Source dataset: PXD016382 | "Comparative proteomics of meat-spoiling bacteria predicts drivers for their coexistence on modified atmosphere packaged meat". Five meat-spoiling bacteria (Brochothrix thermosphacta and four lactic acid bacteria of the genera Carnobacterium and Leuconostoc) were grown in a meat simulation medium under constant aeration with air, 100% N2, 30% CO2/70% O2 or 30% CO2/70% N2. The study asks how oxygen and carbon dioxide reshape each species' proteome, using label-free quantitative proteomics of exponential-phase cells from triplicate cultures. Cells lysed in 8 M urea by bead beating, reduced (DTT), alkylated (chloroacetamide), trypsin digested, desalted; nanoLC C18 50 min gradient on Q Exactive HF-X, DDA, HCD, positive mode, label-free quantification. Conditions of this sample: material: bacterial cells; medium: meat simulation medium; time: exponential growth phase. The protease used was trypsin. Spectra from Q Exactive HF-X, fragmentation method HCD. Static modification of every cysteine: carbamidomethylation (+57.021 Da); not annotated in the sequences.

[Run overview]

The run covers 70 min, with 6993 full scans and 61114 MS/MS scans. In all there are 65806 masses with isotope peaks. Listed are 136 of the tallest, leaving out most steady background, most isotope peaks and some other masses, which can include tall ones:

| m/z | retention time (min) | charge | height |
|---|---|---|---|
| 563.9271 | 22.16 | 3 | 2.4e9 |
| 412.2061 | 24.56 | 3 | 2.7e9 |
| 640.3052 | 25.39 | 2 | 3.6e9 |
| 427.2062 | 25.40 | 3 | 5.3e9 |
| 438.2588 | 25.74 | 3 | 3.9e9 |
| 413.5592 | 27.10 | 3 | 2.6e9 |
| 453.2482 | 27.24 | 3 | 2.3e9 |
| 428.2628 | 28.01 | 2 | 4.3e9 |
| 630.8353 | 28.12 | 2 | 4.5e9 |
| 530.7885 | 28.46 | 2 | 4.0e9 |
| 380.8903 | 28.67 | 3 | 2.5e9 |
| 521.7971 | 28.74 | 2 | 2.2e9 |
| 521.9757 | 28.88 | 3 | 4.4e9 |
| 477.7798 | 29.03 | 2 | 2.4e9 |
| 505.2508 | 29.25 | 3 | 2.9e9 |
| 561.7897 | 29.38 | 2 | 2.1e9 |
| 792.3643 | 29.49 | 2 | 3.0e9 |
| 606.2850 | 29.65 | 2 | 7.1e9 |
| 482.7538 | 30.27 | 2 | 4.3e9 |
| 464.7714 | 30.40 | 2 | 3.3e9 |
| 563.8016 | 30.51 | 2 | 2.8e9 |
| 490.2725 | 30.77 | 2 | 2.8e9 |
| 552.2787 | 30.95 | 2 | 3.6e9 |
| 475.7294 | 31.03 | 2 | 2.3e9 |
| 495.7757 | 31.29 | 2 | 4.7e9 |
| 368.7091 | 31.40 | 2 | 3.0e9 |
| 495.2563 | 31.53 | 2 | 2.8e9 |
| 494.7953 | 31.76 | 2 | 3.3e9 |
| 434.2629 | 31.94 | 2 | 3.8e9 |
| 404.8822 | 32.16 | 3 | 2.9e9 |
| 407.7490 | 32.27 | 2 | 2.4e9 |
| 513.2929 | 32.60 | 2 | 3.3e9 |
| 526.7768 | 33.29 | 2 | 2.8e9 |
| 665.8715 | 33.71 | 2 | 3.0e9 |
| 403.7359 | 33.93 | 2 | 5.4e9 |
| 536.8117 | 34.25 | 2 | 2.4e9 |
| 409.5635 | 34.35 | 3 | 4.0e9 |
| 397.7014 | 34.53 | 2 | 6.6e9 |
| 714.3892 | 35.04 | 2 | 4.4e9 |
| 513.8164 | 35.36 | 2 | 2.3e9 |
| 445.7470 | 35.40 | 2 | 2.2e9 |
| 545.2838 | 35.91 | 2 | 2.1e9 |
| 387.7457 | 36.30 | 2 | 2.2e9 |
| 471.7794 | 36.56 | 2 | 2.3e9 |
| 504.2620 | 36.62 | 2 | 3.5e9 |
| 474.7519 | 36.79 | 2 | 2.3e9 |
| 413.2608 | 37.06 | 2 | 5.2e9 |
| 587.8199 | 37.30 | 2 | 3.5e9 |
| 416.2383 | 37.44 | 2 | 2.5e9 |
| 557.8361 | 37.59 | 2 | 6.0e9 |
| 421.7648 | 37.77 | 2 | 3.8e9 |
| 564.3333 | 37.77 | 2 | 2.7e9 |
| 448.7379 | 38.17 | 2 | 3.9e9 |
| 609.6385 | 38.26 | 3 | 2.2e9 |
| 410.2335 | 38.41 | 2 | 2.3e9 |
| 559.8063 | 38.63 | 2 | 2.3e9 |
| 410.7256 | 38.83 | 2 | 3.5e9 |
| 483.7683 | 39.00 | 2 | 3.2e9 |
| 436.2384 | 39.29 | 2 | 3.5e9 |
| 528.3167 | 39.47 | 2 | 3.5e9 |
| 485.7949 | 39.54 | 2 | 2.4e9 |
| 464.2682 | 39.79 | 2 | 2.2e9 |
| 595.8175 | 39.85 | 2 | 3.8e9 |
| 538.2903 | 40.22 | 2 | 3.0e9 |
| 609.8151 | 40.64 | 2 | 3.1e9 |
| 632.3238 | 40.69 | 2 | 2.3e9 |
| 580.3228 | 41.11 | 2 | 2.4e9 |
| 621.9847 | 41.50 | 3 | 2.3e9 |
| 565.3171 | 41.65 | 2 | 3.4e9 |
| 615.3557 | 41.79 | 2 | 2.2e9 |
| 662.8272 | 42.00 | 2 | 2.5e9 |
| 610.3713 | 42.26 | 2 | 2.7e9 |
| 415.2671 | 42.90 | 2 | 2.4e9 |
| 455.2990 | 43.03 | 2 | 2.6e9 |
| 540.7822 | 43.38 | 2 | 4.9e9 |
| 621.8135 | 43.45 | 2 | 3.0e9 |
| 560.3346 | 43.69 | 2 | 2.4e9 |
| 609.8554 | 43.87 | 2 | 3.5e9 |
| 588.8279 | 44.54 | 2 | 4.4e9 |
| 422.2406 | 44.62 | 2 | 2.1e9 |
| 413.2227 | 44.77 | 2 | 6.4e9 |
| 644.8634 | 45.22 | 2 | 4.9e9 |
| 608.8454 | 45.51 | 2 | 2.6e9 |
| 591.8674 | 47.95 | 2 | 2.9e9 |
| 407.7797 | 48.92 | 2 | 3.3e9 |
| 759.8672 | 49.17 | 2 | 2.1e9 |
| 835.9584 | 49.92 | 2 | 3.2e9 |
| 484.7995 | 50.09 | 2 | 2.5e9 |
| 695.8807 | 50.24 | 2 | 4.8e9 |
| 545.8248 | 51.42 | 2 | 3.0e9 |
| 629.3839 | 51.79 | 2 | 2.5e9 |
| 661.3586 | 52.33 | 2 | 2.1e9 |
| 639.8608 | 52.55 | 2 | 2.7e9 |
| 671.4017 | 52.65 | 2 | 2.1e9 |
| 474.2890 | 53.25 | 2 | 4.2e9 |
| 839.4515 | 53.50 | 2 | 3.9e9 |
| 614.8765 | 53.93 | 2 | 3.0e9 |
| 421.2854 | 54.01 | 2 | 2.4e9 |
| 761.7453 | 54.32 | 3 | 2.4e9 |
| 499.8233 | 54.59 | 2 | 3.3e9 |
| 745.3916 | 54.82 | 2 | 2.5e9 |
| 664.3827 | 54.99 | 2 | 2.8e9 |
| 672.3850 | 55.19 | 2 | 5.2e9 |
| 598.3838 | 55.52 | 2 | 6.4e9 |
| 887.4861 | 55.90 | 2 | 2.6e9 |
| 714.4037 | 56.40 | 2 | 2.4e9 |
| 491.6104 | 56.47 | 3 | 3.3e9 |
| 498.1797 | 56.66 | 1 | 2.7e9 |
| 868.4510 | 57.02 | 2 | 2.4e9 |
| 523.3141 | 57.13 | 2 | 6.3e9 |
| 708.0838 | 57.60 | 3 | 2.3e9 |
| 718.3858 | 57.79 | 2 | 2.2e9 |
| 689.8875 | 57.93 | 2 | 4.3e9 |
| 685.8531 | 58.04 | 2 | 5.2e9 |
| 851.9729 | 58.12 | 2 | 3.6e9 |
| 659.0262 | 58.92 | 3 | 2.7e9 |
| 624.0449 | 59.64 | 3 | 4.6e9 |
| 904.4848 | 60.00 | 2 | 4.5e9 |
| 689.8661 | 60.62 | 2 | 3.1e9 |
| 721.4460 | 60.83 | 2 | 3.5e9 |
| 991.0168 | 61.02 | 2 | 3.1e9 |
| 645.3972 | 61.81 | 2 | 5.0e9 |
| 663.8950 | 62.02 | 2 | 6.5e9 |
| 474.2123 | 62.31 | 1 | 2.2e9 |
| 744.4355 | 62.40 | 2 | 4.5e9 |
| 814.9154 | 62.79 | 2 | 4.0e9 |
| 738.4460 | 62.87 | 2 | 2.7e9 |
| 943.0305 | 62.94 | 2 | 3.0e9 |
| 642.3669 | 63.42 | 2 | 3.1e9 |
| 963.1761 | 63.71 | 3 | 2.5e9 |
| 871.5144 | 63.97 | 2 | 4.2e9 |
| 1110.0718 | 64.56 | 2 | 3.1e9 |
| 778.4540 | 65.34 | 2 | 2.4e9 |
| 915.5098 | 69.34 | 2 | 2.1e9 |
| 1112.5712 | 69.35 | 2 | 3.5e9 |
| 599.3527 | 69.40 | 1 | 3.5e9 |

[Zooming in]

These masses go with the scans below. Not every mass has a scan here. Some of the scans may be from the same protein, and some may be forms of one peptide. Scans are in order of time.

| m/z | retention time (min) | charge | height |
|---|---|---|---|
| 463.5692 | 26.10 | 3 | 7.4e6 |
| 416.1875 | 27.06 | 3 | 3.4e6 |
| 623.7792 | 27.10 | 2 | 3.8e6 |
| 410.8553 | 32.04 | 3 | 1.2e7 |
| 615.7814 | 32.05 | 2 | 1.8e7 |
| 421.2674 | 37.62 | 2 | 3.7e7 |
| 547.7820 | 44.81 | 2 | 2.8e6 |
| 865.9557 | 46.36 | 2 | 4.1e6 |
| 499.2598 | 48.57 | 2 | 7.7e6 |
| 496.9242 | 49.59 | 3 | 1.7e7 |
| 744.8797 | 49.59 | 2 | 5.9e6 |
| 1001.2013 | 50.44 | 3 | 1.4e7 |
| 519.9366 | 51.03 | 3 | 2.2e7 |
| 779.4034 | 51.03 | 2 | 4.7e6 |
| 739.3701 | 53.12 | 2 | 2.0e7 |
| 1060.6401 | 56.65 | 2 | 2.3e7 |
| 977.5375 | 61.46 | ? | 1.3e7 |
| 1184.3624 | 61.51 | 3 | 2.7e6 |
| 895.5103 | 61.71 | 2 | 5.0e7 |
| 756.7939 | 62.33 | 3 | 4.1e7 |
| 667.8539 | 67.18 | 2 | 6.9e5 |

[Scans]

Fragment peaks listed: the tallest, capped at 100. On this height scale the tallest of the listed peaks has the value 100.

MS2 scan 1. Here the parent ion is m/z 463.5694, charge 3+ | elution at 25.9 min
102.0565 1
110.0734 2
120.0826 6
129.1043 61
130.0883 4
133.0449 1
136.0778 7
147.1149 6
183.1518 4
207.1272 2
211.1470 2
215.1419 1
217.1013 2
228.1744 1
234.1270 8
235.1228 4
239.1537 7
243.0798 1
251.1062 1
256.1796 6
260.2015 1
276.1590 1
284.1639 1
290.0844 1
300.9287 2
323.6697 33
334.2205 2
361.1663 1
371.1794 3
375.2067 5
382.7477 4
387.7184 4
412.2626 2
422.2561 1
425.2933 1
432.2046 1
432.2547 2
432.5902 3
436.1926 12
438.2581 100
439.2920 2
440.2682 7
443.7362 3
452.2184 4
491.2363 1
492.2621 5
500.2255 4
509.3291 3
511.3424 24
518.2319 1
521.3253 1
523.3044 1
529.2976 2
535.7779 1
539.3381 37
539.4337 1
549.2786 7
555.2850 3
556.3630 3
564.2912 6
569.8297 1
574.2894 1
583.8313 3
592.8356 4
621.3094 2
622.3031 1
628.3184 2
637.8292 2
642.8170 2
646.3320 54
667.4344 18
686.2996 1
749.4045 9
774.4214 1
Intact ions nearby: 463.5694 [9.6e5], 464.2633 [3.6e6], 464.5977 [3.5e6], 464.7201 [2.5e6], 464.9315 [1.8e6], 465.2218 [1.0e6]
Labelled peaks: y(1) = 147.11, y(4) = 523.30, y(6) = 749.40, y(6)++ = 375.21, y(7)++ = 443.74, y(8)++ = 492.26, y(9)++ = 535.78, y(10)++ = 564.29, y(11)++ = 637.83, y(1)-H2O = 129.10, y(1)-NH3 = 130.09, y(10)-H2O++ = 555.29, a(2) = 234.13, Imm-E = 102.06, Imm-H = 110.07, Imm-F = 120.08, Imm-Y = 136.08
Peptide call: NFGSPHPEGYRK
Probability correct: 0.90
Protein: acetyl-CoA carboxytransferase (CKN69_07785, A0A5F0MU19)

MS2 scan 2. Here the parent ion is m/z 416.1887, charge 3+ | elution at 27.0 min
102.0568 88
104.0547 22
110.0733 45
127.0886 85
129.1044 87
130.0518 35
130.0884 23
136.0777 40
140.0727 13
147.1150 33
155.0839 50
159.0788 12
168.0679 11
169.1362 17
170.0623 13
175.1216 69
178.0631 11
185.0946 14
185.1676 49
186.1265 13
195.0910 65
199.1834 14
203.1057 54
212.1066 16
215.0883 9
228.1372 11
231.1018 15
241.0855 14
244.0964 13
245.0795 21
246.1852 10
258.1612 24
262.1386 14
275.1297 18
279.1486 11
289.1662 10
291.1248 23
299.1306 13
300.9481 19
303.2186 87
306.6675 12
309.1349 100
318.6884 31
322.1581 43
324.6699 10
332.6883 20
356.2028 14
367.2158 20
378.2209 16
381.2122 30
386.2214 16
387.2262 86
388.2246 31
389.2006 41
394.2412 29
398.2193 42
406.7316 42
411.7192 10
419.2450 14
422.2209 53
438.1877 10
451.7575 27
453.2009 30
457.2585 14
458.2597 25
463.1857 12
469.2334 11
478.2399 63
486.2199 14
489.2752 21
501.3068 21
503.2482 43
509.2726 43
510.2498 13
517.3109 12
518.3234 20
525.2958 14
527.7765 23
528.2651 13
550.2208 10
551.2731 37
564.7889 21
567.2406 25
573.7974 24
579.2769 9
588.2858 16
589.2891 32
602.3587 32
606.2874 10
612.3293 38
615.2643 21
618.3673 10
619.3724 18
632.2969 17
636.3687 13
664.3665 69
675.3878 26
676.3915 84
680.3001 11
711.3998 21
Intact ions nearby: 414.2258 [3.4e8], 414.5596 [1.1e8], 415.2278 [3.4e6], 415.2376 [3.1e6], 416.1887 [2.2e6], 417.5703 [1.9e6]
Labelled peaks: y(1) = 175.12, y(2) = 322.16, y(3) = 453.20, y(4) = 567.24, b(2) = 195.09, b(3) = 309.13, b(4) = 422.22, y(2)-CH4SO = 258.16, y(3)-CH4SO = 389.20, y(4)-CH4SO = 503.25, y(4)-NH3 = 550.22, b(3)-H2O = 291.12, Imm-E = 102.06, Imm-M = 104.05, Imm-H = 110.07
Peptide call: GHNLEENMM[+15.9949]R
Probability correct: 0.85
Alternative assignments: GHNLEENM[+15.9949]MR 0.10
Protein: acetyl-CoA carboxytransferase (CKN69_07785, A0A5F0MU19)

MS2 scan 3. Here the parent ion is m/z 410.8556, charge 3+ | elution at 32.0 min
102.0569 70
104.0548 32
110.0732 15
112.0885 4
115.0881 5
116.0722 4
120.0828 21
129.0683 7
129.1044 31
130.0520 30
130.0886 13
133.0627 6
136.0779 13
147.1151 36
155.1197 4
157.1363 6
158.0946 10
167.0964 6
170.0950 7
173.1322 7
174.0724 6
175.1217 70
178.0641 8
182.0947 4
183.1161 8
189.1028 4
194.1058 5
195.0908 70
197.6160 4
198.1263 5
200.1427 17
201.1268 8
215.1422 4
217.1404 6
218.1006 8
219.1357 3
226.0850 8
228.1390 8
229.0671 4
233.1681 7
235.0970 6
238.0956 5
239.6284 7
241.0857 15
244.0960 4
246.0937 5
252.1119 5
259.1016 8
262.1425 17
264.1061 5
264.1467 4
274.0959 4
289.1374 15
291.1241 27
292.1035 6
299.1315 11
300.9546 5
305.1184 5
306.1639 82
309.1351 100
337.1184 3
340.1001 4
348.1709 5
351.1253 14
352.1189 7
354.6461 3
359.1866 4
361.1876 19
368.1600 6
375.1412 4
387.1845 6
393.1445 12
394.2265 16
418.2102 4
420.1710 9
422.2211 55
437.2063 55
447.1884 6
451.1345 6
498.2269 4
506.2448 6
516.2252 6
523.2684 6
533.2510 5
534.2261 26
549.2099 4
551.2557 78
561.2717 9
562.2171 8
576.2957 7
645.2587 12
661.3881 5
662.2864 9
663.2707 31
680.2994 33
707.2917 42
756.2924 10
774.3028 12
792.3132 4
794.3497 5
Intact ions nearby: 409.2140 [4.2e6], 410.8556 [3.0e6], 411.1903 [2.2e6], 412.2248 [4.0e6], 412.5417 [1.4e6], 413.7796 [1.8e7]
Against scan 2, this peptide measures about 16.00 Da lighter. Recurring here: that scan's b(2), b(3), b(4) and y(1). Moved by the same mass: scan 2's y(2) to 306.16, y(3) to 437.21.
Labelled peaks: y(1) = 175.12, y(2) = 306.16, y(3) = 437.21, b(2) = 195.09, b(3) = 309.14, b(4) = 422.22, b(7) = 794.35, y(1)-NH3 = 158.09, y(2)-NH3 = 289.14, y(4)-NH3 = 534.23, y(6)-NH3 = 792.31, b(3)-H2O = 291.12, b(5)-H2O = 533.25, a(2) = 167.10, a(4) = 394.23, int(NL-CO) = 200.14, int(NM-CO) = 218.10, int(EN-H2O) = 226.09, int(NL) = 228.14, int(EN) = 244.10, int(NM) = 246.09, int(HN) = 252.11, int(ENM) = 375.14, Imm-E = 102.06, Imm-M = 104.05, Imm-H = 110.07, Imm-R-NH3 = 112.09
Peptide call: GHNLEENMMR
Probability correct: 0.99
Protein: acetyl-CoA carboxytransferase (CKN69_07785, A0A5F0MU19)

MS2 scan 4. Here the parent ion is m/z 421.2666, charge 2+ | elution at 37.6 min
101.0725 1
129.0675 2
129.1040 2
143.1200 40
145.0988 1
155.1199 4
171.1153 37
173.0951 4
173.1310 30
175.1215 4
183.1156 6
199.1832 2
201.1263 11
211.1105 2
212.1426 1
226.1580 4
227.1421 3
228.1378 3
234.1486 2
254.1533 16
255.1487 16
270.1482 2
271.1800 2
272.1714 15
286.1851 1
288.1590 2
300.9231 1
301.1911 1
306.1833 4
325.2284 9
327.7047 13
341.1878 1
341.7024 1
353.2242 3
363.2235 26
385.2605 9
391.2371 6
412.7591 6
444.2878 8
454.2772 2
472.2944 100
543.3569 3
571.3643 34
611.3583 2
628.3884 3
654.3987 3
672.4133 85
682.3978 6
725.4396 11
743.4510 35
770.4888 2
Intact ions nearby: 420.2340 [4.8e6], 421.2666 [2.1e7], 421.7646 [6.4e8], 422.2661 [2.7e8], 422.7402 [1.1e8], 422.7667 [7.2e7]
Labelled peaks: y(2) = 234.15, y(4) = 444.29, y(5) = 543.36, y(8) = 770.49, b(2) = 129.07, y(1)-H2O = 129.10, a(2) = 101.07
Peptide call: AGGLVPISK
Probability correct: 0.90
Protein: Fatty acid-binding protein DegV (CKN69_10910, A0A7Z8G3Z0)
Likely interfering peptide: VATVSLPR (2+, m/z 421.76): b(2) = 171.12, y(1) = 175.12, y(3) = 385.26, y(4) = 472.29, y(5) = 571.36, y(6) = 672.41, y(7) = 743.45

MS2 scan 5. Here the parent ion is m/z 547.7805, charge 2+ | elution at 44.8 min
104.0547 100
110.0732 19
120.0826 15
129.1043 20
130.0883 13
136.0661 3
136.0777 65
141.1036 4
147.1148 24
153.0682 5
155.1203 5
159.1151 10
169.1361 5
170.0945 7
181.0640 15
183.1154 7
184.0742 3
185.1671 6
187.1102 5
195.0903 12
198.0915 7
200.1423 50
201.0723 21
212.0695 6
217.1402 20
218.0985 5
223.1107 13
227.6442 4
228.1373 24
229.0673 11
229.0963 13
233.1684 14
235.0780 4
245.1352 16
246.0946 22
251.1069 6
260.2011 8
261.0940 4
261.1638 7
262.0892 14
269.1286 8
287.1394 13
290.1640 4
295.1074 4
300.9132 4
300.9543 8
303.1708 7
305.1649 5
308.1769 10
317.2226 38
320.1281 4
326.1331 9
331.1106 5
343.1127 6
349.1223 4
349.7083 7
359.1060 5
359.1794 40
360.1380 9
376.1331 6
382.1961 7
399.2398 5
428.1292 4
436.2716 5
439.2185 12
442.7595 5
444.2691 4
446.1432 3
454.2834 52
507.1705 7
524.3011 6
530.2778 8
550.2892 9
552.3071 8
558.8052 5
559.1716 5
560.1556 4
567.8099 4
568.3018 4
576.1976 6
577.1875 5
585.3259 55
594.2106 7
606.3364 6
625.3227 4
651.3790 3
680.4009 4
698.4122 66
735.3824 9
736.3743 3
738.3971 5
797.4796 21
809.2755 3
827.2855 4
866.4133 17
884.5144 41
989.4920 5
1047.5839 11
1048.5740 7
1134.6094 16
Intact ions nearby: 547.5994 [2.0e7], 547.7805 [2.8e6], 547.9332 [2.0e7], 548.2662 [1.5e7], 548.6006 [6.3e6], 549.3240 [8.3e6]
Labelled peaks: y(1) = 147.11, y(2) = 260.20, y(5) = 606.34, y(6) = 735.38, b(2) = 228.14, b(3) = 359.18, y(1)-H2O = 129.10, y(1)-NH3 = 130.09, a(2) = 200.14, Imm-M = 104.05
Peptide call: NLMEMSQLK at M+1
Probability correct: 0.60
Protein: acetyl-CoA carboxytransferase (CKN69_07785, A0A5F0MU19), if the peptide is right

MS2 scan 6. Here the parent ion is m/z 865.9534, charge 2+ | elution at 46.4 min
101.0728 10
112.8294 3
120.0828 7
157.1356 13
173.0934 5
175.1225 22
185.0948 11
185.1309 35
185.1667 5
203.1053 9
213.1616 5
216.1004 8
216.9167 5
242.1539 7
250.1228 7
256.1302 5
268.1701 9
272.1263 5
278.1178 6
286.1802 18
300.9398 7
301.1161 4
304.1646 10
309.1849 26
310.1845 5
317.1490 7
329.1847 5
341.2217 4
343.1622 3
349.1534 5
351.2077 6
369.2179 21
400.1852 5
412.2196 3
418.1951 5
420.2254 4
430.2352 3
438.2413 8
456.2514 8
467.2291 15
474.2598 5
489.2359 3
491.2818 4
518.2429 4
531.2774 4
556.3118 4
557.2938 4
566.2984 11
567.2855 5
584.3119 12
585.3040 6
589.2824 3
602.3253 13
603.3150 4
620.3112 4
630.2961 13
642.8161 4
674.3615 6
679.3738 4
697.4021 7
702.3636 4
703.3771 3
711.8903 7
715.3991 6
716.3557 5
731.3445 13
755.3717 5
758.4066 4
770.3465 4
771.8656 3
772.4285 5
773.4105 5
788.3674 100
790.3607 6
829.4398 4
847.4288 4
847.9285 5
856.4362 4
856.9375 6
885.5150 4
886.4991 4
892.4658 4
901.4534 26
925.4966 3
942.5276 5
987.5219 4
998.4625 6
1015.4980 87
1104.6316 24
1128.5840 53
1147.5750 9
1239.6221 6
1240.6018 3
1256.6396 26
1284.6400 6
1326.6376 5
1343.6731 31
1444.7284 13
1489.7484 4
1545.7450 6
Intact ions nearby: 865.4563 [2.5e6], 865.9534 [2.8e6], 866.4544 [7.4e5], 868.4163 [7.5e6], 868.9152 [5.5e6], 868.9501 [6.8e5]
Labelled peaks: y(1) = 175.12, y(2) = 304.16, y(3) = 467.23, y(4) = 630.30, y(5) = 731.34, y(6) = 788.37, y(7) = 901.45, y(8) = 1015.50, y(9) = 1128.58, y(10) = 1256.64, y(11) = 1343.67, y(12) = 1444.73, b(2) = 185.13, b(3) = 286.18, b(5) = 474.26, b(6) = 602.33, b(7) = 715.40, b(8) = 829.44, b(9) = 942.53, y(6)-H2O = 770.35, y(8)-NH3 = 998.46, y(10)-NH3 = 1239.62, y(10)-NH3++ = 620.31, y(11)-NH3 = 1326.64, b(3)-H2O = 268.17, b(4)-H2O = 369.22, b(5)-H2O = 456.25, b(6)-H2O = 584.31, b(7)-H2O = 697.40, a(2) = 157.14, parent-H2O++ = 856.44, parent-NH3++ = 856.94, int(AT) = 173.09, int(TT-H2O) = 185.09, int(TT) = 203.11, int(SQ) = 216.10, int(QI) = 242.15, int(TSQ) = 317.15, int(SQI) = 329.18, int(INI) = 341.22, int(TTSQ) = 418.20, int(TSQI) = 430.24, Imm-Q = 101.07
Peptide call: LATTSQINIGTYYER at M+1
Probability correct: 0.99
Protein: Fatty acid-binding protein DegV (CKN69_10910, A0A7Z8G3Z0)

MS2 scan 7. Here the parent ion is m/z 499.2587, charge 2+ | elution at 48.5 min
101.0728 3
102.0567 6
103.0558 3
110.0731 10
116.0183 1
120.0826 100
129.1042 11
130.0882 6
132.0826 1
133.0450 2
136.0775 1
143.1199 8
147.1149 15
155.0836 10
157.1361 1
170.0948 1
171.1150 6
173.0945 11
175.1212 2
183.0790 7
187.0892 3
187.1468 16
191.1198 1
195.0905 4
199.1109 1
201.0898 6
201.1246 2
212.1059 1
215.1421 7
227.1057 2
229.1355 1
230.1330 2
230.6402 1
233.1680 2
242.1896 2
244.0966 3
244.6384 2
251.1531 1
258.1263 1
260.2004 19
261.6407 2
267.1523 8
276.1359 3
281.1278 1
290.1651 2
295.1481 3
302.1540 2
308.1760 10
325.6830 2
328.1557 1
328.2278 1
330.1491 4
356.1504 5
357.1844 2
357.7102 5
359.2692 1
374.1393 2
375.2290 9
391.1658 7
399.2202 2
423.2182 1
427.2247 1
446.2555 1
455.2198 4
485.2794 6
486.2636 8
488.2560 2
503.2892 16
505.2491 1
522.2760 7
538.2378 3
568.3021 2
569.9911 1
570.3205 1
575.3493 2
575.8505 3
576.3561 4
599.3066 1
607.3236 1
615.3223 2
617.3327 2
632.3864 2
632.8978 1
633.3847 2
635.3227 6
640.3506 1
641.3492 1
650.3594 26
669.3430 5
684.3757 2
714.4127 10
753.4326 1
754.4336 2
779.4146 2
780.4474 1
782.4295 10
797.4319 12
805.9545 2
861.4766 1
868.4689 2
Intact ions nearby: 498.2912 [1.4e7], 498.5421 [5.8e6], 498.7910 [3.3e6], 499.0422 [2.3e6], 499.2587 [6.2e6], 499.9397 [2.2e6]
Labelled peaks: y(1) = 147.11, y(2) = 260.20, y(3) = 375.23, y(4) = 503.29, y(5) = 650.36, y(5)++ = 325.68, y(6) = 797.43, y(6)++ = 399.22, y(7) = 868.47, b(2) = 201.09, y(1)-H2O = 129.10, y(1)-NH3 = 130.09, y(2)-H2O = 242.19, y(4)-H2O = 485.28, y(4)-NH3 = 486.26, y(6)-H2O = 779.41, b(2)-H2O = 183.08, b(3)-H2O = 330.15, a(1) = 102.06, a(2) = 173.09, int(QD) = 244.10, int(FF-CO) = 267.15, int(FQ) = 276.14, int(FF) = 295.15, int(QDL) = 357.18, int(FQD) = 391.17, int(FFQD) = 538.24, Imm-Q = 101.07, Imm-F = 120.08
Peptide call: EAFFQDLK
Probability correct: 0.99
Protein: Fatty acid-binding protein DegV (CKN69_10910, A0A7Z8G3Z0)

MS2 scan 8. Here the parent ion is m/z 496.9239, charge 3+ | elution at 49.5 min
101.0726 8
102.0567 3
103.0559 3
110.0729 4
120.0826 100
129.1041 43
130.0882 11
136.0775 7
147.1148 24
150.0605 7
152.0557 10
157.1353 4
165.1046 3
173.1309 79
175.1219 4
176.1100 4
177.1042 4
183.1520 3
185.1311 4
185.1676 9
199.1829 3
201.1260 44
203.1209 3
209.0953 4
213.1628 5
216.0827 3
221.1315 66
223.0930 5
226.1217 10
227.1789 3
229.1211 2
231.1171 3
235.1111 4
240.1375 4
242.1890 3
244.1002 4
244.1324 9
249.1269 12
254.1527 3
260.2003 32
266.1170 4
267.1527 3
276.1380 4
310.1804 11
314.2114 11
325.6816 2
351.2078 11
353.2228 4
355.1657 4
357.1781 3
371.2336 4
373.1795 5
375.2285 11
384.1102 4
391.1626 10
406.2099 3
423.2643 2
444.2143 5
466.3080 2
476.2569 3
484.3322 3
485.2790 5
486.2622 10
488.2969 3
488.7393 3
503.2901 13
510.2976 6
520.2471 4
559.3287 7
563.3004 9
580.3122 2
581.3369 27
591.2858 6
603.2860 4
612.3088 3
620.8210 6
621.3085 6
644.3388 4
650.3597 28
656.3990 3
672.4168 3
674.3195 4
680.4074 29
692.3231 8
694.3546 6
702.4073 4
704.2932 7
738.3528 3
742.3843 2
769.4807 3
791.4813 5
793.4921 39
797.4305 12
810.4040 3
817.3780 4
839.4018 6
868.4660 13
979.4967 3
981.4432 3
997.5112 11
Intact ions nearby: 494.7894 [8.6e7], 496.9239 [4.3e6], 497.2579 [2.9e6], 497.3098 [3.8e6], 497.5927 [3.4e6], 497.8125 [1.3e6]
Relative to scan 7, this peptide measures about 491.25 Da heavier. Shared peaks include that scan's y(1), y(2), y(3), y(4), y(5), y(5)++, y(6) and y(7).
Labelled peaks: y(1) = 147.11, y(2) = 260.20, y(3) = 375.23, y(4) = 503.29, y(5) = 650.36, y(5)++ = 325.68, y(6) = 797.43, y(7) = 868.47, y(8) = 997.51, y(9)++ = 563.30, y(10)++ = 620.82, y(11)++ = 694.35, b(2) = 249.13, b(7) = 839.40, y(1)-H2O = 129.10, y(1)-NH3 = 130.09, y(2)-H2O = 242.19, y(4)-H2O = 485.28, y(4)-NH3 = 486.26, y(8)-H2O = 979.50, y(10)-NH3++ = 612.31, b(2)-H2O = 231.12, b(5)-H2O = 603.29, b(6)-H2O = 674.32, a(2) = 221.13, int(DL) = 229.12, int(DK) = 244.13, int(FQ) = 276.14, int(DKE-H2O) = 355.17, int(QDL) = 357.18, int(DKE) = 373.18, int(DKEA) = 444.21, int(KEAF) = 476.26, int(FDKE) = 520.25, Imm-Q = 101.07, Imm-E = 102.06, Imm-F = 120.08
Peptide call: TFDKEAFFQDLK
Probability correct: 0.99
Protein: Fatty acid-binding protein DegV (CKN69_10910, A0A7Z8G3Z0)
Likely interfering peptide: SLLVASIYK (2+, m/z 497.31): b(2) = 201.13, y(2) = 310.18, b(3) = 314.21, y(3) = 423.26, y(4) = 510.30, y(5) = 581.34, y(6) = 680.41, y(7) = 793.49

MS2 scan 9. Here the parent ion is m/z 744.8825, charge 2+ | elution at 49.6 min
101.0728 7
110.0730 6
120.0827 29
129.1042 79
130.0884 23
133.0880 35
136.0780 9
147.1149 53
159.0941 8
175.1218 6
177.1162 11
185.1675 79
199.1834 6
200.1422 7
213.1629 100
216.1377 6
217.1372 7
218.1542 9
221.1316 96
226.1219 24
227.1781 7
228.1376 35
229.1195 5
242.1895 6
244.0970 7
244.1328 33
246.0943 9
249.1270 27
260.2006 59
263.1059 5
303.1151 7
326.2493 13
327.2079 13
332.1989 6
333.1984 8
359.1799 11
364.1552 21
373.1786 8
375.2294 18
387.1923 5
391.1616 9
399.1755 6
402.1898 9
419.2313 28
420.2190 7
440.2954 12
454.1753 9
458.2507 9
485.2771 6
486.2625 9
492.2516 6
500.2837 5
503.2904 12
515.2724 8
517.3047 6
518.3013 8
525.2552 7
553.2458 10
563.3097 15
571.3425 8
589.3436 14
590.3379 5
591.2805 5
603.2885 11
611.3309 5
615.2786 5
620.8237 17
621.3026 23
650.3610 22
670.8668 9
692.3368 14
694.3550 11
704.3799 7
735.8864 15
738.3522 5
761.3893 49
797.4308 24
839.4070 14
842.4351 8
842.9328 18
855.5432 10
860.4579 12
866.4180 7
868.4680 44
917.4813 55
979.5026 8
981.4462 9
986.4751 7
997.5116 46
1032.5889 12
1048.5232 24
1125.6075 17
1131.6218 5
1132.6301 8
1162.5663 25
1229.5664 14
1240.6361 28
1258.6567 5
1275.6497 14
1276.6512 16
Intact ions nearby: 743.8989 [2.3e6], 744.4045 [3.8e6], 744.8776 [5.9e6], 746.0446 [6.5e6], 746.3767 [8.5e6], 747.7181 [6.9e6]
The same neutral mass as scan 8, in a different charge state and at about the same time. Recurring here: scan 8's y(4), y(5), y(6), y(7), y(8), y(9)++, y(10)++ and y(11)++.
Labelled peaks: y(1) = 147.11, y(2) = 260.20, y(3) = 375.23, y(4) = 503.29, y(5) = 650.36, y(6) = 797.43, y(7) = 868.47, y(8) = 997.51, y(9) = 1125.61, y(9)++ = 563.31, y(10) = 1240.64, y(10)++ = 620.82, y(11)++ = 694.36, b(2) = 249.13, b(3) = 364.16, b(4) = 492.25, b(5) = 621.30, b(6) = 692.34, b(7) = 839.41, b(8) = 986.48, b(10) = 1229.57, y(1)-H2O = 129.10, y(1)-NH3 = 130.09, y(2)-H2O = 242.19, y(4)-H2O = 485.28, y(4)-NH3 = 486.26, y(8)-H2O = 979.50, b(5)-H2O = 603.29, a(2) = 221.13, int(DKE) = 373.18, Imm-Q = 101.07, Imm-F = 120.08
Peptide call: TFDKEAFFQDLK
Probability correct: 0.99
Protein: Fatty acid-binding protein DegV (CKN69_10910, A0A7Z8G3Z0)
Likely interfering peptide: IVINMGVGDAVSNAK (2+, m/z 744.41): b(2) = 213.16, y(2) = 218.15, b(3) = 326.25, y(3) = 332.20, y(4) = 419.23, b(4) = 440.30, y(5) = 518.30, y(8) = 761.39, y(9) = 860.46, y(10) = 917.48, y(11) = 1048.52, y(12) = 1162.57, y(13) = 1275.65

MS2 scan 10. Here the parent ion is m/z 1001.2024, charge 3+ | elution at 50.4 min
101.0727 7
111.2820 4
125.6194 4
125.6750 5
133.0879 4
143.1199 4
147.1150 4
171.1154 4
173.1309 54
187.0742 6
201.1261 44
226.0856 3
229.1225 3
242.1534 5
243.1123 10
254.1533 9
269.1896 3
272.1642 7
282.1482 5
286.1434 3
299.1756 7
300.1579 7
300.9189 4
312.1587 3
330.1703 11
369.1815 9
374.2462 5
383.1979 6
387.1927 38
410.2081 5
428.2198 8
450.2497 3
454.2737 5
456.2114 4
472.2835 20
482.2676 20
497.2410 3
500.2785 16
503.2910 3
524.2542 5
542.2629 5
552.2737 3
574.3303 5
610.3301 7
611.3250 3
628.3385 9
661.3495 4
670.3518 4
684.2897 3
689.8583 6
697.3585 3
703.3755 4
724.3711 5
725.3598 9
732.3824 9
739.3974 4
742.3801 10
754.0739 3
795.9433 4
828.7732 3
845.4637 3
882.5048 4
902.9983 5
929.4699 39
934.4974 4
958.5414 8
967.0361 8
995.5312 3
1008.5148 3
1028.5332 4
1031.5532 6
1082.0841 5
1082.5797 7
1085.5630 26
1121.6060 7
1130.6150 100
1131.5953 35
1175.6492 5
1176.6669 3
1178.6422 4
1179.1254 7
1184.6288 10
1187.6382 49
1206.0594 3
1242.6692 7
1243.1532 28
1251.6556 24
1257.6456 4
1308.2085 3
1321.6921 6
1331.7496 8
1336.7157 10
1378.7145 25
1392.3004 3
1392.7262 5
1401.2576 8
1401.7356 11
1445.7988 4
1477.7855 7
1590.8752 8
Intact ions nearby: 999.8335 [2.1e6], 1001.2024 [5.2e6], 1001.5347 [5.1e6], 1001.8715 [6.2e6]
Labelled peaks: y(1) = 147.12, y(3) = 374.25, y(4) = 503.29, y(5) = 574.33, y(6) = 703.38, y(8) = 929.47, y(9) = 1028.53, y(10) = 1085.56, y(11) = 1184.63, y(12) = 1321.69, y(12)++ = 661.35, y(13) = 1378.71, y(13)++ = 689.86, y(14) = 1477.79, y(14)++ = 739.40, y(15) = 1590.88, y(15)++ = 795.94, y(17)++ = 903.00, y(18)++ = 967.04, y(19)++ = 1031.55, y(20)++ = 1082.08, y(21)++ = 1130.62, y(22)++ = 1187.64, y(23)++ = 1251.66, y(24)++ = 1308.21, y(25)++ = 1336.72, y(26)++ = 1401.26, y(26)+++ = 934.50, b(2) = 201.13, b(3) = 330.17, b(4) = 387.19, b(5) = 500.28, b(6) = 628.34, b(7) = 742.38, y(21)-H2O++ = 1121.61, y(22)-H2O++ = 1178.64, y(22)-NH3++ = 1179.13, y(23)-H2O++ = 1242.67, y(23)-NH3++ = 1243.15, y(26)-NH3++ = 1392.73, b(3)-H2O = 312.16, b(4)-H2O = 369.18, b(5)-H2O = 482.27, b(6)-H2O = 610.33, b(7)-H2O = 724.37, b(7)-NH3 = 725.36, a(2) = 173.13, a(5) = 472.28, parent-NH3+++ = 995.53, int(GI-CO) = 143.12, int(GI) = 171.12, int(EG) = 187.07, int(VE) = 229.12, int(IQ) = 242.15, int(QN) = 243.11, int(GVP) = 254.15, int(EGI-H2O) = 282.15, int(VEG) = 286.14, int(GIQ) = 299.18, int(EGI) = 300.16, int(GVPE) = 383.20, int(EGIQ) = 428.22, int(PTEQ) = 456.21, int(PTEQTI) = 670.35, int(PEEAEQ) = 684.29, Imm-Q = 101.07, y(20)++ isotope = 1082.58
Peptide call: TVEGIQNPTEQTILVGHVGVPEEAEQVK
Probability correct: 0.99
Protein: Fatty acid-binding protein DegV (CKN69_10910, A0A7Z8G3Z0)

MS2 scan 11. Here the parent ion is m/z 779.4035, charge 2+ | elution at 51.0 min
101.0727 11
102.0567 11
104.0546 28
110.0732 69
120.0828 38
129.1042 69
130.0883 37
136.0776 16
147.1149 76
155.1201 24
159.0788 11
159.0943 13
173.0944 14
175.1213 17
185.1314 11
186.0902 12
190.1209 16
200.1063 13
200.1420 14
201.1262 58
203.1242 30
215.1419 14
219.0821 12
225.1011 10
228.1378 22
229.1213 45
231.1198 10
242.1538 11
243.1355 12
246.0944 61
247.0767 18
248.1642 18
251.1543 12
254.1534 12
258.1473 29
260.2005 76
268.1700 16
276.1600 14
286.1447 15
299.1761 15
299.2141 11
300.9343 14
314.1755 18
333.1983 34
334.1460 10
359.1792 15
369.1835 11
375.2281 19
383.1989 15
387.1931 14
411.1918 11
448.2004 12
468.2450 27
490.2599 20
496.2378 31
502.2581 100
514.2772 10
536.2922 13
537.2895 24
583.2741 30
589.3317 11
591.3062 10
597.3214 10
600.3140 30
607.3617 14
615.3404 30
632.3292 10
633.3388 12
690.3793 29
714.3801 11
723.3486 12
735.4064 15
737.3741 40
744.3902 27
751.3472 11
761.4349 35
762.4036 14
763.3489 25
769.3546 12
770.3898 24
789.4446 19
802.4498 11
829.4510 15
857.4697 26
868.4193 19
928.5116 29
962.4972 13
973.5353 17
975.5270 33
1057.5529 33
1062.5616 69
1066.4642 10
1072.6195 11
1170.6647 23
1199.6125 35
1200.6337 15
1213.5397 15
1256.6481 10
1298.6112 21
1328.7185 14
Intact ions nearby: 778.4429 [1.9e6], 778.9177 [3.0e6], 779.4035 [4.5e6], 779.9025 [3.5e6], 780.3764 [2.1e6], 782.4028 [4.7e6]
Labelled peaks: y(1) = 147.11, y(2) = 260.20, y(3) = 375.23, y(4) = 490.26, y(5) = 589.33, y(6) = 690.38, y(7) = 789.44, y(8) = 975.53, y(9) = 1062.56, y(10) = 1199.61, y(10)++ = 600.31, b(2) = 246.09, b(3) = 359.18, b(4) = 496.24, b(5) = 583.27, b(6) = 769.35, b(7) = 868.42, b(11) = 1298.61, y(1)-H2O = 129.10, y(1)-NH3 = 130.09, y(10)-H2O++ = 591.31, b(6)-H2O = 751.35, a(4) = 468.25, parent-H2O++ = 770.39, Imm-M = 104.05, Imm-H = 110.07, Imm-W = 159.09
Peptide call: MNLHSWVTVDDLK
Probability correct: 0.99
Protein: Fatty acid-binding protein DegV (CKN69_10910, A0A7Z8G3Z0)

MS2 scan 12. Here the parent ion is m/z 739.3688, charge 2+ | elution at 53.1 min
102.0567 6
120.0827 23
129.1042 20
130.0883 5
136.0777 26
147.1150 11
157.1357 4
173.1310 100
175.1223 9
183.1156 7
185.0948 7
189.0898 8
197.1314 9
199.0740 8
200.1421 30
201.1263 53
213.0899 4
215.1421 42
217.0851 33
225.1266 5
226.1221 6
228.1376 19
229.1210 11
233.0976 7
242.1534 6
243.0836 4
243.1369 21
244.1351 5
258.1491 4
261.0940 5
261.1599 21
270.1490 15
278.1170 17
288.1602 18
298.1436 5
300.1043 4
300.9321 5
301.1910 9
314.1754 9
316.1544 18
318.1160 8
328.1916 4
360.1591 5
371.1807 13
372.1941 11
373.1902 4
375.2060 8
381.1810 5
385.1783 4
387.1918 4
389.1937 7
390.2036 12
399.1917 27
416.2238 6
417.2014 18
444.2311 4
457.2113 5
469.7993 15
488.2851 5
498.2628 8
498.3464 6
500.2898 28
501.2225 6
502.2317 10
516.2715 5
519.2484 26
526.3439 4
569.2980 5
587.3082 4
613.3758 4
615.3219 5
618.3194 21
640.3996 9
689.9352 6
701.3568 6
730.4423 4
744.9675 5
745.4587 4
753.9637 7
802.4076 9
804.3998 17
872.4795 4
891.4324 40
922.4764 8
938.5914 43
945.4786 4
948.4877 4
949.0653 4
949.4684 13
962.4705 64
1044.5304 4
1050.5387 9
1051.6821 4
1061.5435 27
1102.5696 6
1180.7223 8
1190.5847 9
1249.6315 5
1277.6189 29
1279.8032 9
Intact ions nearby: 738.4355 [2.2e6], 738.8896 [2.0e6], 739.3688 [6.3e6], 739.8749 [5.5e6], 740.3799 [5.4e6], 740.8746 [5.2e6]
Labelled peaks: y(1) = 147.12, y(2) = 261.16, y(3) = 390.20, y(4) = 519.25, y(5) = 618.32, y(6) = 804.40, y(7) = 891.43, y(8) = 962.47, y(9) = 1061.54, y(10) = 1190.58, y(11) = 1277.62, b(2) = 201.13, b(3) = 288.16, b(4) = 417.20, b(5) = 516.27, b(6) = 587.31, y(1)-H2O = 129.10, y(1)-NH3 = 130.09, y(2)-NH3 = 244.14, y(3)-H2O = 372.19, b(2)-H2O = 183.12, b(3)-H2O = 270.15, b(4)-H2O = 399.19, b(5)-H2O = 498.26, b(6)-H2O = 569.30, a(2) = 173.13, int(SE-CO) = 189.09, int(SE-H2O) = 199.07, int(SE) = 217.09, int(EV) = 229.12, int(VAS) = 258.15, int(SEV-H2O) = 298.14, int(SEV) = 316.15, int(SWV) = 373.19, int(SEVA) = 387.19, int(VASW) = 444.23, Imm-E = 102.06
Peptide call: SLSEVASWVEENK
Probability correct: 0.90
Protein: Fatty acid-binding protein DegV (CKN69_10910, A0A7Z8G3Z0)
Likely interfering peptide: NLFTEMQLPQQK (2+, m/z 738.89): b(2) = 228.14, b(3) = 375.21, y(4) = 500.29, y(5) = 613.38, y(7) = 872.48, y(9) = 1102.57

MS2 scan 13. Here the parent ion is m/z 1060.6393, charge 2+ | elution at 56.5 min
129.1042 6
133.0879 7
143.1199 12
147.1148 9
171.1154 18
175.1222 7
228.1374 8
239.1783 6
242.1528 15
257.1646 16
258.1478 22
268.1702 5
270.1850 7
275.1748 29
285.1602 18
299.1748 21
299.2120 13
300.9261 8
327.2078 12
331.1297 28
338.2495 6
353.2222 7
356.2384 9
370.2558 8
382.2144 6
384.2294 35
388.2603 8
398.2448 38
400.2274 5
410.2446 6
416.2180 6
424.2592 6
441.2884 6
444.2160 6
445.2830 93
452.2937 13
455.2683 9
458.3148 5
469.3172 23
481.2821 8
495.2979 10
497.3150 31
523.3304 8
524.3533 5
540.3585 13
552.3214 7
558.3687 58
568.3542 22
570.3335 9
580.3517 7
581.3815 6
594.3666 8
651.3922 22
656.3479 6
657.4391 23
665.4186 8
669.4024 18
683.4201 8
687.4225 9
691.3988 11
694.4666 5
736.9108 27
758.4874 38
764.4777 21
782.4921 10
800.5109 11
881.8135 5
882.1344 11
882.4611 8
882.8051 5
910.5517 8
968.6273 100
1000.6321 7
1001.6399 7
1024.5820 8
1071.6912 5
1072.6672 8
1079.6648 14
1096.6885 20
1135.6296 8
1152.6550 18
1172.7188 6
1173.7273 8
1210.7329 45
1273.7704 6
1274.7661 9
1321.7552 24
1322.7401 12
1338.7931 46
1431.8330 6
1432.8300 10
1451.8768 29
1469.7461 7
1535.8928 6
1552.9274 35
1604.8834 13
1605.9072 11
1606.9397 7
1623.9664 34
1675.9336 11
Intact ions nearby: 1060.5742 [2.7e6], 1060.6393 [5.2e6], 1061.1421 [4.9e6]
Labelled peaks: y(1) = 147.11, y(2) = 275.17, y(3) = 388.26, y(4) = 445.28, y(5) = 558.37, y(6) = 657.44, y(7) = 758.49, y(9) = 968.63, y(10) = 1096.69, y(11) = 1210.73, y(12) = 1338.79, y(13) = 1451.88, y(14) = 1552.93, y(15) = 1623.97, b(2) = 171.12, b(3) = 270.19, b(4) = 327.21, b(5) = 384.23, b(6) = 497.32, b(7) = 568.35, b(8) = 669.40, b(9) = 782.49, b(10) = 910.55, b(12) = 1152.66, y(1)-H2O = 129.10, y(2)-H2O = 257.16, y(2)-NH3 = 258.15, y(10)-NH3 = 1079.66, y(12)-NH3 = 1321.76, y(14)-NH3 = 1535.89, y(15)-NH3 = 1606.94, b(8)-H2O = 651.39, b(9)-H2O = 764.48, b(12)-NH3 = 1135.63, a(2) = 143.12, a(4) = 299.21, a(6) = 469.32, a(7) = 540.36, int(GGI) = 228.14, int(LQ) = 242.15, int(GIQ) = 299.17, int(PITVI) = 524.35
Peptide call: AVVGGIATLQNQPITVIGIQK
Probability correct: 0.99
Protein: acetyl-CoA carboxytransferase (CKN69_07785, A0A5F0MU19)
Likely interfering peptide: TNDIAGDGTTTATVLTQAIVR (2+, m/z 1059.57): y(1) = 175.12, b(3) = 331.13, b(4) = 444.22, y(4) = 458.31, y(6) = 687.42, y(7) = 800.51, y(9) = 1000.63, y(11) = 1172.72, y(12) = 1273.77, y(14) = 1431.83

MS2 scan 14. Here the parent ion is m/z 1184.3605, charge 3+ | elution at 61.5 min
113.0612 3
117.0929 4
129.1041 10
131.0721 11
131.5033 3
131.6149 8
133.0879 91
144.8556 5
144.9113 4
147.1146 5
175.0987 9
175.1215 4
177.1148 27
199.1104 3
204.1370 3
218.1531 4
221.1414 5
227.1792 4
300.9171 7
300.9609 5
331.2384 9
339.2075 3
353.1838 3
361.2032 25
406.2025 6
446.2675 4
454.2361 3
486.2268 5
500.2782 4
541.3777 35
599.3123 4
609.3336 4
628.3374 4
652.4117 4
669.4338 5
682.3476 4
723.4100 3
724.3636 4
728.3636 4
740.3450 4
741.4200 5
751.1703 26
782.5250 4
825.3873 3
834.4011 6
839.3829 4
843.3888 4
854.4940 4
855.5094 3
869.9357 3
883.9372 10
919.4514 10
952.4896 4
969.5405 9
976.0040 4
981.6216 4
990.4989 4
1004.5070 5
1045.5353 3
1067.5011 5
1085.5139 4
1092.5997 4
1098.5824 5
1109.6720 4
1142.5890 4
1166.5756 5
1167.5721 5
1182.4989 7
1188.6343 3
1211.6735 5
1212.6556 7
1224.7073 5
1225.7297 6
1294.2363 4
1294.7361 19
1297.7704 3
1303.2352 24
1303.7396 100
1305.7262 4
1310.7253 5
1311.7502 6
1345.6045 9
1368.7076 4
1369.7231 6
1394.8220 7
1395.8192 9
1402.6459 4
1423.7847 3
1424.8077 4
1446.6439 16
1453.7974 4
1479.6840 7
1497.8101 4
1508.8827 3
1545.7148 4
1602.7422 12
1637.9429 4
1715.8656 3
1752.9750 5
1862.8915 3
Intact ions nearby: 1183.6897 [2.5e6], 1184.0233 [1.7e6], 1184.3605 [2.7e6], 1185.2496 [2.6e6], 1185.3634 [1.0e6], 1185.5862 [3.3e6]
Labelled peaks: no assignments
Peptide call: unassigned

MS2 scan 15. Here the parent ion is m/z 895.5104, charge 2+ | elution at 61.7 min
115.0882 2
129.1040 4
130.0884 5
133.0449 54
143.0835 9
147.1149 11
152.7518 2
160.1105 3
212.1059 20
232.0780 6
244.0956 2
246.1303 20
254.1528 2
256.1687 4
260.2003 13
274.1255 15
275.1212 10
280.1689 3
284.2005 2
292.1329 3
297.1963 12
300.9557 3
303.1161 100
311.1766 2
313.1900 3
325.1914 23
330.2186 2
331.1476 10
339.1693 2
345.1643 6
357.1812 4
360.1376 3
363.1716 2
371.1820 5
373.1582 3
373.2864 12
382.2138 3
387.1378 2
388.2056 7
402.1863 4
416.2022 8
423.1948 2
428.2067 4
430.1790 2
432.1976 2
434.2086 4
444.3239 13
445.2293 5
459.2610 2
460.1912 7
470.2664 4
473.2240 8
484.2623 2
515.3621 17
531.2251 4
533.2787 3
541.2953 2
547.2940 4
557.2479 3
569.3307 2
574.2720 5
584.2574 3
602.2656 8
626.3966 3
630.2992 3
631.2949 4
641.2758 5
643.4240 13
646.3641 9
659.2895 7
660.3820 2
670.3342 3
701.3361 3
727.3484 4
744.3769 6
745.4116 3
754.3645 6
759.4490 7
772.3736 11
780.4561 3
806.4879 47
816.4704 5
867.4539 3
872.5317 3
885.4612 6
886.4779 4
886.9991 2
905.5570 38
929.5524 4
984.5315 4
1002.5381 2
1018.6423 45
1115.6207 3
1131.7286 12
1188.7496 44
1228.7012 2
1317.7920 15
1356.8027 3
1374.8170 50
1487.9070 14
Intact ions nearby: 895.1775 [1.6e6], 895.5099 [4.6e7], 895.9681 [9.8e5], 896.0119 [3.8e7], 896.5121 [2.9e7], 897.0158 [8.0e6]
Labelled peaks: y(1) = 147.11, y(2) = 260.20, y(3) = 373.29, y(4) = 444.32, y(5) = 515.36, y(6) = 643.42, y(7) = 806.49, y(8) = 905.56, y(9) = 1018.64, y(10) = 1131.73, y(11) = 1188.75, y(12) = 1317.79, y(13) = 1374.82, y(14) = 1487.91, b(2) = 143.08, b(3) = 303.12, b(4) = 416.20, b(5) = 473.22, b(6) = 602.27, b(7) = 659.29, b(8) = 772.37, b(9) = 885.46, b(10) = 984.53, y(1)-H2O = 129.10, y(1)-NH3 = 130.09, y(6)-NH3 = 626.40, y(13)-H2O = 1356.80, b(6)-H2O = 584.26, b(7)-H2O = 641.28, b(8)-H2O = 754.36, b(9)-H2O = 867.45, a(2) = 115.09, a(3) = 275.12, a(4) = 388.21, a(5) = 445.23, a(6) = 574.27, a(7) = 631.29, a(8) = 744.38, parent-NH3++ = 887.00, int(AC) = 232.08, int(GEG) = 244.10, int(CL-CO) = 246.13, int(AAL) = 256.17, int(CL) = 274.13, int(GLL) = 284.20, int(YQ) = 292.13, int(CLG) = 331.15, int(ACL) = 345.16, int(LGEG) = 357.18, int(YQA) = 363.17, int(ACLG) = 402.19, int(YQAA) = 434.21, int(CLGE) = 460.19, Imm-C(cam) = 133.04
Peptide call: AACLGEGLLVYQAALLK
Probability correct: 0.99
Protein: Fatty acid-binding protein DegV (CKN69_10910, A0A7Z8G3Z0)

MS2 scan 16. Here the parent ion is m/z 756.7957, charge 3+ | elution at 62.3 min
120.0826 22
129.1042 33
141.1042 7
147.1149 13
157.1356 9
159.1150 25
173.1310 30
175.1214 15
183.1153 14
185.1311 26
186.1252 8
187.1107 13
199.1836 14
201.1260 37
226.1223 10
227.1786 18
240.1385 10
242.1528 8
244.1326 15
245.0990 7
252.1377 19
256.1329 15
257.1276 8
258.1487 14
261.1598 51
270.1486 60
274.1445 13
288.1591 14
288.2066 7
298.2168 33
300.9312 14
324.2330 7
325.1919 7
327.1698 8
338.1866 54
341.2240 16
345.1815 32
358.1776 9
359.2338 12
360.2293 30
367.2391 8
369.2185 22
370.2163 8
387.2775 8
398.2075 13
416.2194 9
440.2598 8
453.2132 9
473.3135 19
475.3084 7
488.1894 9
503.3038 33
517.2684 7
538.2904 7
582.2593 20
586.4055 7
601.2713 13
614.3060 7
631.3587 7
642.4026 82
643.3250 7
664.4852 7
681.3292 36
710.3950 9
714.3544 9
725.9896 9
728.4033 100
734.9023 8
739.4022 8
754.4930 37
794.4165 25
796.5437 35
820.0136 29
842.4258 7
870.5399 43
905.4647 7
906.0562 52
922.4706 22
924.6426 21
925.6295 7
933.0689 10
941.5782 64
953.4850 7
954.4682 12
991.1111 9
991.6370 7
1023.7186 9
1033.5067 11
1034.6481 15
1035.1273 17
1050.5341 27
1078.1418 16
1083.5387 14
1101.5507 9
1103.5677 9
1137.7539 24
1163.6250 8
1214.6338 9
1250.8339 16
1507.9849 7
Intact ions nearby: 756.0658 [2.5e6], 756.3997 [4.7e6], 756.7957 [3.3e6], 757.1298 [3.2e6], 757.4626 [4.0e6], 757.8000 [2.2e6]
Labelled peaks: y(1) = 147.11, y(2) = 261.16, y(3) = 360.23, y(4) = 473.31, y(5) = 586.41, y(7) = 796.54, y(8) = 924.64, y(10) = 1137.75, y(11) = 1250.83, y(14) = 1507.98, y(14)++ = 754.49, y(15)++ = 820.01, y(16)++ = 870.54, y(17)++ = 906.06, y(18)++ = 941.58, y(19)++ = 991.11, y(21)++ = 1078.14, b(2) = 201.13, b(3) = 288.16, y(1)-H2O = 129.10, y(2)-NH3 = 244.13, y(18)-NH3++ = 933.07, b(2)-H2O = 183.12, b(3)-H2O = 270.15, b(4)-H2O = 369.22, b(5)-H2O = 440.26, b(15)-NH3++ = 728.40, a(2) = 173.13, int(SV-CO) = 159.12, int(SV) = 187.11, int(LL-CO) = 199.18, int(LL) = 227.18, int(SVA-H2O) = 240.14, int(VAA) = 242.15, int(SSV-H2O) = 256.13, int(SVA) = 258.15, int(SSV) = 274.14, int(PII) = 324.23, int(LLN) = 341.22, int(SSVA) = 345.18
Peptide call: ISSVAATMGSLLNVKPIIIVNK
Probability correct: 0.99
Protein: Fatty acid-binding protein DegV (CKN69_10910, A0A7Z8G3Z0)

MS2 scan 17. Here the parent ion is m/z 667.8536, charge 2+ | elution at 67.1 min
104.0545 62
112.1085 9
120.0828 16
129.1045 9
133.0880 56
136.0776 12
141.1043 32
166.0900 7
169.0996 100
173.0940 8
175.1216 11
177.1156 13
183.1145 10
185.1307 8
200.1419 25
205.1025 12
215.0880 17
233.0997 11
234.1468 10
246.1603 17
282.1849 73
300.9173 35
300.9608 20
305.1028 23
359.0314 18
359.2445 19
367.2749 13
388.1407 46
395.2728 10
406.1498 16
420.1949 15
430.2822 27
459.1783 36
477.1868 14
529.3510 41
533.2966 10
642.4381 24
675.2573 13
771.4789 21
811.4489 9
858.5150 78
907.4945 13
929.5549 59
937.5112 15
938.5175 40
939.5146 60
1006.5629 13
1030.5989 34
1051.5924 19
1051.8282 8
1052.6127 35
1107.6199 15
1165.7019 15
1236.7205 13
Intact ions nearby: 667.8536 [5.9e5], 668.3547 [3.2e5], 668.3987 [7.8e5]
Labelled peaks: y(1) = 175.12, y(2) = 246.16, y(3) = 359.24, y(4) = 430.28, y(5) = 529.35, y(6) = 642.44, y(7) = 771.48, y(8) = 858.52, y(9) = 929.55, y(10) = 1030.60, b(2) = 305.10, b(3) = 406.15, b(4) = 477.19, b(3)-H2O = 388.14, b(4)-H2O = 459.18, b(6)-H2O = 675.26, int(TA) = 173.09, int(AL) = 185.13, int(MT-CO) = 205.10, int(MT-H2O) = 215.09, int(MT) = 233.10, Imm-M = 104.05
Peptide call: [+42.0106]-MMTASEIVALAR
Probability correct: 0.99
Protein: acetyl-CoA carboxytransferase (CKN69_07785, A0A5F0MU19)

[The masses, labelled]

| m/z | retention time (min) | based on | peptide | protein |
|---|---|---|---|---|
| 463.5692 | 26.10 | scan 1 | NFGSPHPEGYRK | acetyl-CoA carboxytransferase (A0A5F0MU19) |
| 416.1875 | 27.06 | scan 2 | GHNLEENMM[+15.9949]R (site uncertain) | acetyl-CoA carboxytransferase (A0A5F0MU19) |
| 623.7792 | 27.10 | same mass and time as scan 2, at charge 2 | GHNLEENMM[+15.9949]R (site uncertain) | acetyl-CoA carboxytransferase (A0A5F0MU19) |
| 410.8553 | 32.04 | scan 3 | GHNLEENMMR | acetyl-CoA carboxytransferase (A0A5F0MU19) |
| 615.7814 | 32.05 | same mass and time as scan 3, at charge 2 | GHNLEENMMR | acetyl-CoA carboxytransferase (A0A5F0MU19) |
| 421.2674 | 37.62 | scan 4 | AGGLVPISK | Fatty acid-binding protein DegV (A0A7Z8G3Z0) |
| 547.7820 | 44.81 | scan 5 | NLMEMSQLK at M+1 (uncertain) | acetyl-CoA carboxytransferase (A0A5F0MU19), if the peptide is right |
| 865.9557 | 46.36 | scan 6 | LATTSQINIGTYYER at M+1 | Fatty acid-binding protein DegV (A0A7Z8G3Z0) |
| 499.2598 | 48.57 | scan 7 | EAFFQDLK | Fatty acid-binding protein DegV (A0A7Z8G3Z0) |
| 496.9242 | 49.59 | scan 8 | TFDKEAFFQDLK | Fatty acid-binding protein DegV (A0A7Z8G3Z0) |
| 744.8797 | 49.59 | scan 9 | TFDKEAFFQDLK | Fatty acid-binding protein DegV (A0A7Z8G3Z0) |
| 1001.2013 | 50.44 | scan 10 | TVEGIQNPTEQTILVGHVGVPEEAEQVK | Fatty acid-binding protein DegV (A0A7Z8G3Z0) |
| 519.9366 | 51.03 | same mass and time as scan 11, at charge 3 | MNLHSWVTVDDLK | Fatty acid-binding protein DegV (A0A7Z8G3Z0) |
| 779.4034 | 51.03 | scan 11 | MNLHSWVTVDDLK | Fatty acid-binding protein DegV (A0A7Z8G3Z0) |
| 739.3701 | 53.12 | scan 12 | SLSEVASWVEENK | Fatty acid-binding protein DegV (A0A7Z8G3Z0) |
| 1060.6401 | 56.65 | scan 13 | AVVGGIATLQNQPITVIGIQK | acetyl-CoA carboxytransferase (A0A5F0MU19) |
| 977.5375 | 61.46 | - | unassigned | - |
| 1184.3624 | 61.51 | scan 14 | unassigned | - |
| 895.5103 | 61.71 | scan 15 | AACLGEGLLVYQAALLK | Fatty acid-binding protein DegV (A0A7Z8G3Z0) |
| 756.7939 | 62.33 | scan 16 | ISSVAATMGSLLNVKPIIIVNK | Fatty acid-binding protein DegV (A0A7Z8G3Z0) |
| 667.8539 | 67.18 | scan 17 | [+42.0106]-MMTASEIVALAR | acetyl-CoA carboxytransferase (A0A5F0MU19) |

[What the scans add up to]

- Scans 1, 2, 3, 13 and 17: 4 peptides of acetyl-CoA carboxytransferase (CKN69_07785, A0A5F0MU19). These scans cover residues 1-12 and 44-86 of its 260 residues. Scan 5 may belong here too.
- Scans 4, 6, 7, 8, 9, 10, 11, 12, 15 and 16: 9 peptides of Fatty acid-binding protein DegV (CKN69_10910, A0A7Z8G3Z0). These scans cover residues 44-55, 59-73, 123-139, 144-169, 177-207 and 222-249 of its 290 residues.